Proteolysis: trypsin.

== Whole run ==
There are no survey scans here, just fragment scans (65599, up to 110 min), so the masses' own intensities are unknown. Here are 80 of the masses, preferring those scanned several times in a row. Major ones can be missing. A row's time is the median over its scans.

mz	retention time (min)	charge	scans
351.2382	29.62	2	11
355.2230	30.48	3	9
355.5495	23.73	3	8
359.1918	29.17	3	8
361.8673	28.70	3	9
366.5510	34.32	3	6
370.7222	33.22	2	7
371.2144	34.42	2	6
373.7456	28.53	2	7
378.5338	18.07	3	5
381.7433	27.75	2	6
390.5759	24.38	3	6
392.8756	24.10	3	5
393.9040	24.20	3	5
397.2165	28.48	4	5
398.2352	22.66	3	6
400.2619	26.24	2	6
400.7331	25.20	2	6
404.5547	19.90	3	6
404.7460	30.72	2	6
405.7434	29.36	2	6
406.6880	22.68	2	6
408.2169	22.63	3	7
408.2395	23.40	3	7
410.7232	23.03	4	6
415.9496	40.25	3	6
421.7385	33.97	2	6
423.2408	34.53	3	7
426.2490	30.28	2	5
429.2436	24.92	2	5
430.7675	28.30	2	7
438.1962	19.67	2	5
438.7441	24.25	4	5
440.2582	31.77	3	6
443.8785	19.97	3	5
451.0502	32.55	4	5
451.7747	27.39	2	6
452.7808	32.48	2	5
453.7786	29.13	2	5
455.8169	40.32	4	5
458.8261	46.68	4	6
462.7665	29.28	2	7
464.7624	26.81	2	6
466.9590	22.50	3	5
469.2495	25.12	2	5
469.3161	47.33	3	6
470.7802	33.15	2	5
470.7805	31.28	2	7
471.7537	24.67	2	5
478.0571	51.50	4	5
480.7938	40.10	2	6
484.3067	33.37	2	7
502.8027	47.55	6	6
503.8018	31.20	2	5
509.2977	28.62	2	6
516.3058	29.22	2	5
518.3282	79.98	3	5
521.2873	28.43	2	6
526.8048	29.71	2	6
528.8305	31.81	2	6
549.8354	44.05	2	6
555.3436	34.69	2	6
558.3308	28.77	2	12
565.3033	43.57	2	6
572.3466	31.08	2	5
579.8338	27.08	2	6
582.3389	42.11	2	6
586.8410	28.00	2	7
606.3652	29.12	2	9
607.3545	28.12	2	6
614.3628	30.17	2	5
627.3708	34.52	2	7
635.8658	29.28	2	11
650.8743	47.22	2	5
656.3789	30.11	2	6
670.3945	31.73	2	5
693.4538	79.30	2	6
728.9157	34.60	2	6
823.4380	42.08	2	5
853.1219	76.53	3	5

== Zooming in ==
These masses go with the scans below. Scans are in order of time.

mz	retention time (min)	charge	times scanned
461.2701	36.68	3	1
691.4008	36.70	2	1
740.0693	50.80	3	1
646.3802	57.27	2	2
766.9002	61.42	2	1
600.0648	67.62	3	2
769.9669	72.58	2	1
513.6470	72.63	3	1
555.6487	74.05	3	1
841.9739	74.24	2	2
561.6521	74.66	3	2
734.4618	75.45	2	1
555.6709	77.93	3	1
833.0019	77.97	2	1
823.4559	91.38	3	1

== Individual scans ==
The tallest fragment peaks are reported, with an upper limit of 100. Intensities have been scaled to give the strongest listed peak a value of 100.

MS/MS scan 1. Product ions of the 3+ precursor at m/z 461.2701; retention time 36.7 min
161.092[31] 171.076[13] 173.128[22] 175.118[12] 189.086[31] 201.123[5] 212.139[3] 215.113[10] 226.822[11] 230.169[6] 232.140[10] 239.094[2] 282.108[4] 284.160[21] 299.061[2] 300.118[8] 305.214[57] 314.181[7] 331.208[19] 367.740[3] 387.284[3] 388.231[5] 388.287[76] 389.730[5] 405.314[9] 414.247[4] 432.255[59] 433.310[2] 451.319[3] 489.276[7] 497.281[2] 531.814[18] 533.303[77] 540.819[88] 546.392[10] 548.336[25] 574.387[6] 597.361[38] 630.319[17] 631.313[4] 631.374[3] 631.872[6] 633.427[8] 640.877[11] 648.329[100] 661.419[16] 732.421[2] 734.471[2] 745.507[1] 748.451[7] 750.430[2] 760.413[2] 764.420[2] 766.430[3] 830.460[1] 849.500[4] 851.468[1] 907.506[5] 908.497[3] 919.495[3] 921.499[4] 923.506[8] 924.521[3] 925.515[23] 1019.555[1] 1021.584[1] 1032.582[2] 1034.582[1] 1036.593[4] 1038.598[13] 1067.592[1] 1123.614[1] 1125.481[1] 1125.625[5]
Identified fragments:
y1	175.12
y2	232.14
y3	331.21
y4	432.26
y5	533.30
y6	648.33
y7++	540.82
y8++	597.36
y9++	640.88
b2	189.09
b4	734.47
b4++	367.74
b5	849.50
y2-NH3	215.11
y3-NH3	314.18
y4-H2O	414.25
y6-H2O	630.32
y7-H2O++	531.81
y9-H2O++	631.87
b2-H2O	171.08
b3-H2O	284.16
a2	161.09
internal-SL-CO	173.13
internal-SL	201.12
internal-LK[TMTpro]	546.39
internal-K[TMTpro]D	548.34
internal-SLK[TMTpro]	633.43
internal-LK[TMTpro]D	661.42
internal-SLK[TMTpro]D	748.45
internal-K[TMTpro]DTT	750.43
whole tag	305.21
Sequence: TSLK[TMTpro]DTTVGR
Estimated confidence: 0.99

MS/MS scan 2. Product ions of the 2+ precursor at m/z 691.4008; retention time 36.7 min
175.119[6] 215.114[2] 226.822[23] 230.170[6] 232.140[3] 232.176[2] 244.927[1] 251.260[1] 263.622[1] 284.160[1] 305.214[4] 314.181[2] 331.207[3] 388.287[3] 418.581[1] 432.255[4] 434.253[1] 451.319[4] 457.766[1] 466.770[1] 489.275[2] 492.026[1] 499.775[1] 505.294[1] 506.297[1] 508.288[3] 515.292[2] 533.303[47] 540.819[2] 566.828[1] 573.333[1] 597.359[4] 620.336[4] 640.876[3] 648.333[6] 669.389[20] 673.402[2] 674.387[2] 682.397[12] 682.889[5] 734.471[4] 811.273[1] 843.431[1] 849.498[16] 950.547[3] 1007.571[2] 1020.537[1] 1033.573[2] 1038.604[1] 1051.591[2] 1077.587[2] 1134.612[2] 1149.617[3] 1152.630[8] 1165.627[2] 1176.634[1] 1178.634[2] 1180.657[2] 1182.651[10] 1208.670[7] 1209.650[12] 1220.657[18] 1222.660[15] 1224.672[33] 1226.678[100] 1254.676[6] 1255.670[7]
The same neutral mass as scan 1, in a different charge state and at about the same time. Recurring here: scan 1's y2, y3, y4, y5, y6, y7++, y8++ and y9++.
Identified fragments:
y1	175.12
y2	232.14
y3	331.21
y4	432.26
y5	533.30
y6	648.33
y7++	540.82
y8++	597.36
y9++	640.88
b4	734.47
b5	849.50
b6	950.55
b7	1051.59
y2-NH3	215.11
y3-NH3	314.18
y5-H2O	515.29
b3-H2O	284.16
b6-H2O++	466.77
b7-H2O	1033.57
b8-H2O++	566.83
prec-H2O++	682.40
prec-NH3++	682.89
whole tag	305.21
Sequence: TSLK[TMTpro]DTTVGR
Estimated confidence: 0.99

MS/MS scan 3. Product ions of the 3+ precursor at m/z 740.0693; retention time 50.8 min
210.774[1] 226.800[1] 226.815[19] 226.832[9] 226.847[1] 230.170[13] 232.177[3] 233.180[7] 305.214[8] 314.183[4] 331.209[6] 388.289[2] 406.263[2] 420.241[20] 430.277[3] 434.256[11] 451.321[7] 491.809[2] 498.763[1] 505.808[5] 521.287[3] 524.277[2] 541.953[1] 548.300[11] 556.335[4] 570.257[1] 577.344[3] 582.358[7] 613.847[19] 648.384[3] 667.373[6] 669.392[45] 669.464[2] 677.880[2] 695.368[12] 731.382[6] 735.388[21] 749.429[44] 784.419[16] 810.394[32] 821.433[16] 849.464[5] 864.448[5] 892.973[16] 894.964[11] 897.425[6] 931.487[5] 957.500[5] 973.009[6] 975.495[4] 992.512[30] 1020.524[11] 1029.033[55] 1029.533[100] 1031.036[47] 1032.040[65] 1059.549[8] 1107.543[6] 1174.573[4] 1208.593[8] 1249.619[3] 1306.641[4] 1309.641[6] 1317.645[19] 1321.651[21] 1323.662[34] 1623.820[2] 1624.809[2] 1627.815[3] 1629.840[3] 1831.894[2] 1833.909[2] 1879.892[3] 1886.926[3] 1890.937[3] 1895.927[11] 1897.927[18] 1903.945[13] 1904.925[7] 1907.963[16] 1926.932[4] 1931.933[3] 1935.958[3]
Identified fragments:
y3	331.21
y4	430.28
y5	577.34
y6	648.38
y7	749.43
y8	864.45
y9	992.51
y10	1107.54
y11	1208.59
y13++	849.46
y14++	892.97
b1	434.26
b2	521.29
b4++	505.81
b5++	556.34
b6++	613.85
b7++	677.88
b8++	735.39
b10++	821.43
b11++	894.96
b13++	973.01
y3-NH3	314.18
y9-NH3	975.50
b10-NH3	1624.81
a1	406.26
whole tag	305.21
Sequence: [TMTpro]-ESGK[TMTpro]TDQDTAFVGVR
Estimated confidence: 0.99

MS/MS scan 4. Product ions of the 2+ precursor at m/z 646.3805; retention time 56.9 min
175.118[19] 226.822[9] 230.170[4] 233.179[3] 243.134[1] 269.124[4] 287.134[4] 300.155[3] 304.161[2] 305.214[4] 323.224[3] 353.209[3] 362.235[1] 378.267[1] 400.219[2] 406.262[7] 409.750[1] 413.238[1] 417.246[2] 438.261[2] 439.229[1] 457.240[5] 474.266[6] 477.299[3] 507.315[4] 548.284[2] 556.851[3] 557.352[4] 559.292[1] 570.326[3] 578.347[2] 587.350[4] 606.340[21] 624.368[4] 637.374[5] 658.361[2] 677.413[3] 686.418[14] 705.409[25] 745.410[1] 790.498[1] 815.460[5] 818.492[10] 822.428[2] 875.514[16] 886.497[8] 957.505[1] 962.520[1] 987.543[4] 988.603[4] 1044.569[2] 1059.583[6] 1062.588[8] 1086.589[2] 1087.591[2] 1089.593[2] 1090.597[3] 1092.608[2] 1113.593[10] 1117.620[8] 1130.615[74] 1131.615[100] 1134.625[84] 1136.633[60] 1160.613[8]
Identified fragments:
y1	175.12
y2	304.16
y3	417.25
y4	474.27
y5	587.35
y6	686.42
y7	815.46
y8	886.50
b1	406.26
b2	477.30
b3	606.34
b4	705.41
b5	818.49
b6	875.51
b7	988.60
y2-NH3	287.13
y3-NH3	400.22
y4-NH3	457.24
y5-NH3	570.33
a1	378.27
a3	578.35
a4	677.41
a5	790.50
prec-H2O++	637.37
internal-AEV	300.16
internal-AEVI	413.24
whole tag	305.21
Sequence: [TMTpro]-TAEVIGLER
Estimated confidence: 0.99

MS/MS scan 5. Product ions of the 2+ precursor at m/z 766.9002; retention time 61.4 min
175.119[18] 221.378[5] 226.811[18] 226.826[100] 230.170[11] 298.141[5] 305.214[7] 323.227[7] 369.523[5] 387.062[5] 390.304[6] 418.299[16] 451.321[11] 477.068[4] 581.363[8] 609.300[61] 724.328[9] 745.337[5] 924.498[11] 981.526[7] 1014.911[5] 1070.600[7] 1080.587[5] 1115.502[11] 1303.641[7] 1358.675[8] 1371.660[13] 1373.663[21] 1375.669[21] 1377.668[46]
Identified fragments:
y1	175.12
y5	609.30
y6	724.33
y9	1115.50
b1	418.30
b2	581.36
b5	924.50
b6	981.53
b7	1080.59
b9	1358.68
a1	390.30
whole tag	305.21
Sequence: [TMTpro]-LYVQ[Deamidated]DGVYDR
Estimated confidence: 0.98

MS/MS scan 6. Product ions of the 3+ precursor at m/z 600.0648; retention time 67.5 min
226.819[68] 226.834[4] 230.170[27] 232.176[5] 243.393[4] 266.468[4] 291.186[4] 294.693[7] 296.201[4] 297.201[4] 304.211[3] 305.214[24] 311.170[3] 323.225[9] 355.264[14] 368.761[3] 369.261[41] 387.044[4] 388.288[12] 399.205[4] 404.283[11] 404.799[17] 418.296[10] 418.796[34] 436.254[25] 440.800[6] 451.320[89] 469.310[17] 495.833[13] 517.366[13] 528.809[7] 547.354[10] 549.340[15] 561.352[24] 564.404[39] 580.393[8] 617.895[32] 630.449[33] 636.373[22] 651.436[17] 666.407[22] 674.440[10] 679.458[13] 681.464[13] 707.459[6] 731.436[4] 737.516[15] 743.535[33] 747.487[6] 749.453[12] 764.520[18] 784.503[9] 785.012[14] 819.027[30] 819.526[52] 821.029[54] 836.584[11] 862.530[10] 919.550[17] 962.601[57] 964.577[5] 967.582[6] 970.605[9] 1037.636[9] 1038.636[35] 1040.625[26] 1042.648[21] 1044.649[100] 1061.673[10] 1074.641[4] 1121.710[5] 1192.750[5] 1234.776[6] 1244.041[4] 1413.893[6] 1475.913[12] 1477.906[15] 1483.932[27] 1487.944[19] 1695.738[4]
Identified fragments:
y1	451.32
y2	564.40
y6	962.60
y7	1061.67
b1	737.52
b1++	369.26
b2	836.58
b2++	418.80
b4++	495.83
b5++	561.35
b6	1234.78
b6++	617.90
b7++	674.44
y7-NH3	1044.65
internal-PGML	399.21
whole tag	305.21
Sequence: [TMTpro]-K[TMTpro]VPGMLIK[TMTpro]
Estimated confidence: 0.99
Further peaks fit a co-eluting peptide: [TMTpro]-VILLHGPVGSAK[TMTpro]/3 at m/z 600.38, with b2 517.37, b3 630.45, y4 666.41, b4 743.54, y6 862.53, y7 919.55

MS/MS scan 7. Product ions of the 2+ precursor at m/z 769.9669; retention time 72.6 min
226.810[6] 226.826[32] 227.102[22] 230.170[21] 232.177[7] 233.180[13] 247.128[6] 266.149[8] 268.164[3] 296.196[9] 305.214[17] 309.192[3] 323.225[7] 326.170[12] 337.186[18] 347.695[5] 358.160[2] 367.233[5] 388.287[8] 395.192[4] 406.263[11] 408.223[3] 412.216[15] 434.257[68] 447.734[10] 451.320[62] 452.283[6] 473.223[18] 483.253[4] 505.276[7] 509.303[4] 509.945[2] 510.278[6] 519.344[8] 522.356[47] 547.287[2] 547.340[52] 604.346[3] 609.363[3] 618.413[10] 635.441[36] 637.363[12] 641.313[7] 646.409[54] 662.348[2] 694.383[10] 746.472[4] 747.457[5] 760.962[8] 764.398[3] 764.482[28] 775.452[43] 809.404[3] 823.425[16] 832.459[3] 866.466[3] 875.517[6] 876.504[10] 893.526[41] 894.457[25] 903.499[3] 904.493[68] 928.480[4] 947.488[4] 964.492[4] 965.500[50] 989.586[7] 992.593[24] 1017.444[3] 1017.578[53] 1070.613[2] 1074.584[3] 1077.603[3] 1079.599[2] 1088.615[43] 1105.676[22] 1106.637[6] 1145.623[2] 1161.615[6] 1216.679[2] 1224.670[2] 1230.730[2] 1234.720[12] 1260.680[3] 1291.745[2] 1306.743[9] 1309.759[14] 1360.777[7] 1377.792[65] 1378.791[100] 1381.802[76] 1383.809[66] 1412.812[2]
Identified fragments:
y1	451.32
y2	522.36
y3	635.44
y4	764.48
y5	893.53
y6	992.59
y7	1105.68
b1	434.26
b2	547.34
b3	646.41
b4	775.45
b5	904.49
b6	1017.58
b7	1088.62
y4-H2O	746.47
y4-NH3	747.46
y5-H2O	875.52
y5-NH3	876.50
b7-H2O	1070.61
a1	406.26
a2	519.34
a3	618.41
a6	989.59
prec-H2O++	760.96
internal-VEE	358.16
whole tag	305.21
Sequence: [TMTpro]-ELVEELAK[TMTpro]
Estimated confidence: 0.99

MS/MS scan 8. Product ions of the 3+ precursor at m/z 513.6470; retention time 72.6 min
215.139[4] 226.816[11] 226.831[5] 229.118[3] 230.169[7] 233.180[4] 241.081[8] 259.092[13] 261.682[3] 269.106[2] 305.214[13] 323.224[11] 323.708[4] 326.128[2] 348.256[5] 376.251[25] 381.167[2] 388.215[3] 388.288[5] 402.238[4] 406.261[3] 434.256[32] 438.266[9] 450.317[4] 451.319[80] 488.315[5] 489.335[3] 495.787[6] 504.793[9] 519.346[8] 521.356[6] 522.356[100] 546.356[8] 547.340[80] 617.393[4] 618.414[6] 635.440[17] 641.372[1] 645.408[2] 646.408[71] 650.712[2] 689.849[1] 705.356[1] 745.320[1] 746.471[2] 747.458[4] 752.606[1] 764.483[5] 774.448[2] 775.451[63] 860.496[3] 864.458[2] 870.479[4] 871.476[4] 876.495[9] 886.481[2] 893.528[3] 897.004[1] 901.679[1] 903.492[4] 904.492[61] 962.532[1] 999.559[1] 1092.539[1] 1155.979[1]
Same neutral mass as scan 7, at another charge and at about the same time. Shared peaks include that scan's b3, b4, b5, y1, y2, y3, y4 and y5.
Identified fragments:
y1	451.32
y2	522.36
y2++	261.68
y3	635.44
y4	764.48
y5	893.53
b1	434.26
b2	547.34
b3	646.41
b4	775.45
b5	904.49
y4-H2O	746.47
y4-NH3	747.46
y5-NH3	876.50
y5-H2O++	438.27
b5-H2O	886.48
b6-H2O	999.56
a1	406.26
a2	519.35
a3	618.41
internal-VE	229.12
internal-EE-H2O	241.08
internal-EE	259.09
whole tag	305.21
Sequence: [TMTpro]-ELVEELAK[TMTpro]
Estimated confidence: 0.99

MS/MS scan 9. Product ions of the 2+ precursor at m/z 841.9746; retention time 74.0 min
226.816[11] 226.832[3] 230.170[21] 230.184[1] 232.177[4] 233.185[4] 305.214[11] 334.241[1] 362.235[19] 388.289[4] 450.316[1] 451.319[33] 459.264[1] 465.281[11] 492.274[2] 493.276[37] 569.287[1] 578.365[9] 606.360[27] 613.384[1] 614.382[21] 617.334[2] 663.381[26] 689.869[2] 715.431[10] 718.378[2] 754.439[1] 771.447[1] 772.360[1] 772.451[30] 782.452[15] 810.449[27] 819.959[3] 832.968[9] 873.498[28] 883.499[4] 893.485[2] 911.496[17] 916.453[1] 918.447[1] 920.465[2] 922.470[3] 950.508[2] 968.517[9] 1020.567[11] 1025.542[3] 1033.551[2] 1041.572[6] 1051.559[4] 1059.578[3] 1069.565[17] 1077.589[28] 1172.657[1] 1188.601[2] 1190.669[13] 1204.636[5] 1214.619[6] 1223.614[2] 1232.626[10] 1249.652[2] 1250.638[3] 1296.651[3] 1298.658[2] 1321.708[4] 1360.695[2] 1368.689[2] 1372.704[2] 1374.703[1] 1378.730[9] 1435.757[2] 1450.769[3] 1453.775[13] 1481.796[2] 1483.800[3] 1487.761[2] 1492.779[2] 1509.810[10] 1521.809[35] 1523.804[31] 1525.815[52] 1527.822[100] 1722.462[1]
Identified fragments:
y1	451.32
y2	614.38
y3	715.43
y4	772.45
y5	873.50
y6	1020.57
y7	1077.59
y8	1190.67
y9	1321.71
b1	362.24
b2	493.28
b3	606.36
b4	663.38
b5	810.45
b6	911.50
b7	968.52
b8	1069.57
b9	1232.63
y4-H2O	754.44
y7-H2O	1059.58
y8-H2O	1172.66
b6-H2O	893.49
b7-H2O	950.51
b8-H2O	1051.56
b9-H2O	1214.62
a1	334.24
a2	465.28
a3	578.37
a5	782.45
a6	883.50
a8	1041.57
a9	1204.64
prec-H2O++	832.97
whole tag	305.21
Sequence: [TMTpro]-GMLGFTGTYK[TMTpro]
Estimated confidence: 0.99

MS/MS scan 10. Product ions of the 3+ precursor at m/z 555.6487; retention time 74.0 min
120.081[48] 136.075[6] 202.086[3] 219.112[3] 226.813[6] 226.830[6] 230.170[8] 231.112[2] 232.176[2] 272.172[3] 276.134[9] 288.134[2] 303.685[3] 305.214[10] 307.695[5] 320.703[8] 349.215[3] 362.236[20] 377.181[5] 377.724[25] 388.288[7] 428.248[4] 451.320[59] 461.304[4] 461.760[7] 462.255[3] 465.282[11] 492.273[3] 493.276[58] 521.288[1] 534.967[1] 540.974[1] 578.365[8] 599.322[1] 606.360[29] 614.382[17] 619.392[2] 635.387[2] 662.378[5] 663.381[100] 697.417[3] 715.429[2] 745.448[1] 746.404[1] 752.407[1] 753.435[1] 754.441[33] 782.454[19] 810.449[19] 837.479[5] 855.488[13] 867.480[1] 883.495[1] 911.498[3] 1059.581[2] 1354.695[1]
Relative to scan 9, the neutral mass is about 18.01 Da lighter. Recurring here: scan 9's b1, b2, b3, b4, b5, b6, y1 and y2. Moved by the same mass: scan 9's y3 to 697.42, y4 to 754.44, y5 to 855.49, y7 to 1059.58.
Identified fragments:
y1	451.32
y2	614.38
y2++	307.70
y3	697.42
y3++	349.22
y4	754.44
y4++	377.72
y5	855.49
y5++	428.25
y7	1059.58
b1	362.24
b2	493.28
b3	606.36
b4	663.38
b5	810.45
b6	911.50
y5-H2O	837.48
y7-H2O++	521.29
a2	465.28
a3	578.37
a4	635.39
a5	782.45
F immonium	120.08
Y immonium	136.08
whole tag	305.21
Sequence: [TMTpro]-GMLGFTGT[Dehydrated]YK[TMTpro]
Estimated confidence: 0.85

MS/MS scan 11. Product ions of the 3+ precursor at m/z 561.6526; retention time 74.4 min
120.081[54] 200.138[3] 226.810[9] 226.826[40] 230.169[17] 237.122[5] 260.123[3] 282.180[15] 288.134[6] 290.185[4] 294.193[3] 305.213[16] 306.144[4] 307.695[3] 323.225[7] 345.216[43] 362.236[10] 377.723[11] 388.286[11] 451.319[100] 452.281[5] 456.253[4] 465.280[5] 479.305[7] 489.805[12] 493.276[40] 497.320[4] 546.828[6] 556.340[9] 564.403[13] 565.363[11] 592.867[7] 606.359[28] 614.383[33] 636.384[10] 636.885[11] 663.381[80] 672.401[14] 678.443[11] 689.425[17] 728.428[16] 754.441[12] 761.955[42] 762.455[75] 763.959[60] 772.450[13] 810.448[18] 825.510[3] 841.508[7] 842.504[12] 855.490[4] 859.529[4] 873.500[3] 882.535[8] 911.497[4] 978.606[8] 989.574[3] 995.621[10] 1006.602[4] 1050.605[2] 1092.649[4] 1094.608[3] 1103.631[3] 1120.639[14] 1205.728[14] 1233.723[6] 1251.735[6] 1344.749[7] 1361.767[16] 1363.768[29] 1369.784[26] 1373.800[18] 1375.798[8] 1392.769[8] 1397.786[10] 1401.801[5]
The same neutral mass as scan 9, at another charge and at about the same time. Recurring here: scan 9's b3, b4, b5, b6, y1, y2, y4 and y5.
Identified fragments:
y1	451.32
y2	614.38
y2++	307.70
y4	772.45
y5	873.50
b1	362.24
b2	493.28
b3	606.36
b4	663.38
b5	810.45
b6	911.50
y4-H2O	754.44
y4-H2O++	377.72
y5-H2O	855.49
a2	465.28
internal-TGT	260.12
internal-GFT-H2O	288.13
internal-GFT	306.14
F immonium	120.08
whole tag	305.21
Sequence: [TMTpro]-GMLGFTGTYK[TMTpro]
Estimated confidence: 0.99

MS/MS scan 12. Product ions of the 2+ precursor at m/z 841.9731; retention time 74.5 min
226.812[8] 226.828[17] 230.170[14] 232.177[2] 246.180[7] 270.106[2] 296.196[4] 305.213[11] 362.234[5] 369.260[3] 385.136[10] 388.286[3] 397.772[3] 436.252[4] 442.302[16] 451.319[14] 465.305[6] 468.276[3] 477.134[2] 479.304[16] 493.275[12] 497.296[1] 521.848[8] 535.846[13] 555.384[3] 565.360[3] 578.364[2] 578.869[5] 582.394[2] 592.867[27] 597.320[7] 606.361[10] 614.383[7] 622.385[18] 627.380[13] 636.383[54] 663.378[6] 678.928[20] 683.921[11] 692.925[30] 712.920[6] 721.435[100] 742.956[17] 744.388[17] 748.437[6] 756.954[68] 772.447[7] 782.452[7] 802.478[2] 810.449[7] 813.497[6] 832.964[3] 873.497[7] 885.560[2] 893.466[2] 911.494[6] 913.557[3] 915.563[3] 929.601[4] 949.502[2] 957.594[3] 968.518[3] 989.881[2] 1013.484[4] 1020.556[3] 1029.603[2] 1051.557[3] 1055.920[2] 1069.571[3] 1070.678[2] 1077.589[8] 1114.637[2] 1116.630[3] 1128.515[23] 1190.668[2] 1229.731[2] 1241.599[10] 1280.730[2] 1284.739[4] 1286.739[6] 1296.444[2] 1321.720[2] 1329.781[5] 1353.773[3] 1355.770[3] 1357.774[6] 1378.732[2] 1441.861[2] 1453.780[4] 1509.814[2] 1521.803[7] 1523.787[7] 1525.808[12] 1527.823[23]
The same precursor as scan 9. Recurring here: that scan's y1, y2, y4, y5, y6, y7, y8 and y9.
Identified fragments:
y1	451.32
y2	614.38
y4	772.45
y5	873.50
y6	1020.56
y7	1077.59
y8	1190.67
y9	1321.72
b1	362.23
b2	493.28
b3	606.36
b4	663.38
b5	810.45
b6	911.49
b7	968.52
b8	1069.57
b8-H2O	1051.56
a3	578.36
a5	782.45
prec-H2O++	832.96
whole tag	305.21
Sequence: [TMTpro]-GMLGFTGTYK[TMTpro]
Estimated confidence: 0.90

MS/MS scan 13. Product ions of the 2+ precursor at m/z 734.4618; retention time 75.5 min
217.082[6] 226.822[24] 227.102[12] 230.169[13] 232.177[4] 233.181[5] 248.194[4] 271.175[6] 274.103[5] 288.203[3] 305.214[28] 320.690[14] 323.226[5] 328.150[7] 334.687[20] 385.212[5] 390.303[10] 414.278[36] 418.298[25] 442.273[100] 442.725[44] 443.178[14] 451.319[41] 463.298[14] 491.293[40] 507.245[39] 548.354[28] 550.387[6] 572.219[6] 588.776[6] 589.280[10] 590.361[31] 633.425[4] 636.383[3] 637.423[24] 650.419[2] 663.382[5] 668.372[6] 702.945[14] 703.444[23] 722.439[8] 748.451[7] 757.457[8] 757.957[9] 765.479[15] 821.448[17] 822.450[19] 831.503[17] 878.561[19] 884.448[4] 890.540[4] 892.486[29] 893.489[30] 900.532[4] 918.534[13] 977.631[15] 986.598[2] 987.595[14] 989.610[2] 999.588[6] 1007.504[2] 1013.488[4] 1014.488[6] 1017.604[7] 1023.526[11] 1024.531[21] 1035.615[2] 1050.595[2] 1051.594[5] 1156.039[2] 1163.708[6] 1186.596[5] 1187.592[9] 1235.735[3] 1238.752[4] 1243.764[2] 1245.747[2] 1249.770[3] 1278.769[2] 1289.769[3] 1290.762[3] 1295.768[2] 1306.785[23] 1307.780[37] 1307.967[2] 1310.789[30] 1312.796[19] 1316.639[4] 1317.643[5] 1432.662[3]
Identified fragments:
y1	451.32
y2	550.39
y3	637.42
y4	765.48
y5	878.56
y6	977.63
b1	491.29
b2	590.36
b3	703.44
b4	831.50
b5	918.53
b6	1017.60
y4-NH3	748.45
b5-H2O	900.53
b6-H2O	999.59
a1	463.30
a5	890.54
a6	989.61
whole tag	305.21
Sequence: [TMTpro]-WVLQSVK[TMTpro]
Estimated confidence: 0.99
Further peaks fit a co-eluting peptide: [TMTpro]-HPETDEYMASADLFLR/3 at m/z 733.70, with y2 288.20, y4 548.35, y5 663.38, b3 668.37, y7 821.45, b5 884.45, y8 892.49, b6 1013.49, y9 1023.53, y10 1186.60

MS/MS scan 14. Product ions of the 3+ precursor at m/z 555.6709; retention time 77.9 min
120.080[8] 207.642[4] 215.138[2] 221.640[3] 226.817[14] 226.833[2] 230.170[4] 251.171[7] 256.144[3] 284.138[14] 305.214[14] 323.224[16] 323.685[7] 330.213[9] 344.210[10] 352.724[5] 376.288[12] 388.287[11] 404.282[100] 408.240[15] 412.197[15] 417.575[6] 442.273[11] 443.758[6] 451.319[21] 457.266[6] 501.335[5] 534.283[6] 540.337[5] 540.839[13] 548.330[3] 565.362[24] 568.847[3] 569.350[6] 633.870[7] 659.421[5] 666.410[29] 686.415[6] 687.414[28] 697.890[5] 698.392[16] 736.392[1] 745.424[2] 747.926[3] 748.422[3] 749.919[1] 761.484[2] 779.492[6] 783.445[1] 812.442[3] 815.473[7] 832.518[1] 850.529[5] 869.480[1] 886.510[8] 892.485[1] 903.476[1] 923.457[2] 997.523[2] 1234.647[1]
Identified fragments:
y1	451.32
y2	565.36
y3	666.41
y4	779.49
y5	850.53
b1	404.28
b2	501.34
b3	687.41
b4	815.47
b5	886.51
y2-NH3	548.33
y4-H2O	761.48
y5-H2O	832.52
b5-NH3	869.48
a1	376.29
a3	659.42
internal-LT	215.14
internal-PW-CO	256.14
internal-PW	284.14
internal-PWQ	412.20
whole tag	305.21
Sequence: [TMTpro]-VPWQALTNK[TMTpro]
Estimated confidence: 0.99

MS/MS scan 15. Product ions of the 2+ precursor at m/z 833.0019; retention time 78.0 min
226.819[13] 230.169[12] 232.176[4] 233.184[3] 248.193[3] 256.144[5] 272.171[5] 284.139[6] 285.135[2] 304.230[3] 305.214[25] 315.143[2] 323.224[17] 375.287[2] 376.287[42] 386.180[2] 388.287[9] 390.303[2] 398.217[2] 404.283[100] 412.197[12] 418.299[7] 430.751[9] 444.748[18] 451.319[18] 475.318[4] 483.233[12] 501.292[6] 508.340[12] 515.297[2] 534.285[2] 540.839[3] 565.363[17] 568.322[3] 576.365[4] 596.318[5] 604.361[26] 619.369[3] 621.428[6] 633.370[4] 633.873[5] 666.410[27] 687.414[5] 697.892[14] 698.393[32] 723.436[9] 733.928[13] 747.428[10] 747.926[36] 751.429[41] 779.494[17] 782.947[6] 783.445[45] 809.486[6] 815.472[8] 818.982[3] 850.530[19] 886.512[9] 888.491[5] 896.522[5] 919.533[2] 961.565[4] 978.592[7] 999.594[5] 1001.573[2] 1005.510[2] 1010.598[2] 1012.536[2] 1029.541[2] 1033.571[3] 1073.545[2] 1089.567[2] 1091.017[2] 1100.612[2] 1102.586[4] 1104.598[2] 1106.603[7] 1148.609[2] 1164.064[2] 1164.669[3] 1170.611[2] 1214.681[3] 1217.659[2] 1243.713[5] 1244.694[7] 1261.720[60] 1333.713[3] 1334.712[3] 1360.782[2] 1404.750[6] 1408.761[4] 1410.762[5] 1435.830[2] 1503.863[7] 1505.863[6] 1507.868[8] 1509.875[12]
The same neutral mass as scan 14, in a different charge state and at about the same time. The peaks in common include scan 14's b3, b4, b5, y1, y2, y3, y4 and y5.
Identified fragments:
y1	451.32
y2	565.36
y3	666.41
y4	779.49
y5	850.53
y6	978.59
y7	1164.67
y8	1261.72
b1	404.28
b3	687.41
b4	815.47
b5	886.51
b6	999.59
b8	1214.68
y6-NH3	961.57
y8-H2O	1243.71
y8-NH3	1244.69
a1	376.29
internal-WQA	386.18
internal-PWQ	412.20
internal-PWQA	483.23
internal-PWQAL	596.32
whole tag	305.21
Sequence: [TMTpro]-VPWQALTNK[TMTpro]
Estimated confidence: 0.99

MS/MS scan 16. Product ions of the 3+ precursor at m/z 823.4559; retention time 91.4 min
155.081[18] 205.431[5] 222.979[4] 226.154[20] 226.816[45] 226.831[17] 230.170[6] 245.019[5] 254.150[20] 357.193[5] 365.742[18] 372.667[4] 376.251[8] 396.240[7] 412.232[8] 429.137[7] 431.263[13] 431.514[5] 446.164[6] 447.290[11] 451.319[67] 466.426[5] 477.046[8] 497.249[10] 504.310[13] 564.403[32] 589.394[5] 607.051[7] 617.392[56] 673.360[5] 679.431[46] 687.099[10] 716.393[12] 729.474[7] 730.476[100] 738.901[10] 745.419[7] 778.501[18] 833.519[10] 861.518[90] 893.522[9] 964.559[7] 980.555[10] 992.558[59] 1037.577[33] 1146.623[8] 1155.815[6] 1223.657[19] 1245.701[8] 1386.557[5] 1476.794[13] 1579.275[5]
Identified fragments:
y1	451.32
y2	564.40
y3	679.43
y4	778.50
y5	893.52
y6	980.56
y7	1037.58
y8	1223.66
y11	1476.79
y11++	738.90
b1	376.25
b2	447.29
b3	504.31
b4	617.39
b5	730.48
b6	861.52
b7	992.56
b9	1146.62
b10	1245.70
a4	589.39
a6	833.52
a7	964.56
internal-PG	155.08
internal-PGV	254.15
internal-WGSD	446.16
internal-PGVWG	497.25
Sequence: [TMTpro]-AAGLLMMPGVWGSDVDIK[TMTpro]
Estimated confidence: 0.99

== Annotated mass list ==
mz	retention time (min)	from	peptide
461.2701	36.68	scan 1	TSLK[TMTpro]DTTVGR
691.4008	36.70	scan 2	TSLK[TMTpro]DTTVGR
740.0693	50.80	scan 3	[TMTpro]-ESGK[TMTpro]TDQDTAFVGVR
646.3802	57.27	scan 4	[TMTpro]-TAEVIGLER
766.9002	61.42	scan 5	[TMTpro]-LYVQ[Deamidated]DGVYDR
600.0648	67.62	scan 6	[TMTpro]-K[TMTpro]VPGMLIK[TMTpro]
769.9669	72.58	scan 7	[TMTpro]-ELVEELAK[TMTpro]
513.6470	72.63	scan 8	[TMTpro]-ELVEELAK[TMTpro]
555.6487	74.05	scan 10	[TMTpro]-GMLGFTGT[Dehydrated]YK[TMTpro]
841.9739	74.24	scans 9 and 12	[TMTpro]-GMLGFTGTYK[TMTpro]
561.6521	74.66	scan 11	[TMTpro]-GMLGFTGTYK[TMTpro]
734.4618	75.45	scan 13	[TMTpro]-WVLQSVK[TMTpro]
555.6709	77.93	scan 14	[TMTpro]-VPWQALTNK[TMTpro]
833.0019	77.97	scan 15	[TMTpro]-VPWQALTNK[TMTpro]
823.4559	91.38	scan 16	[TMTpro]-AAGLLMMPGVWGSDVDIK[TMTpro]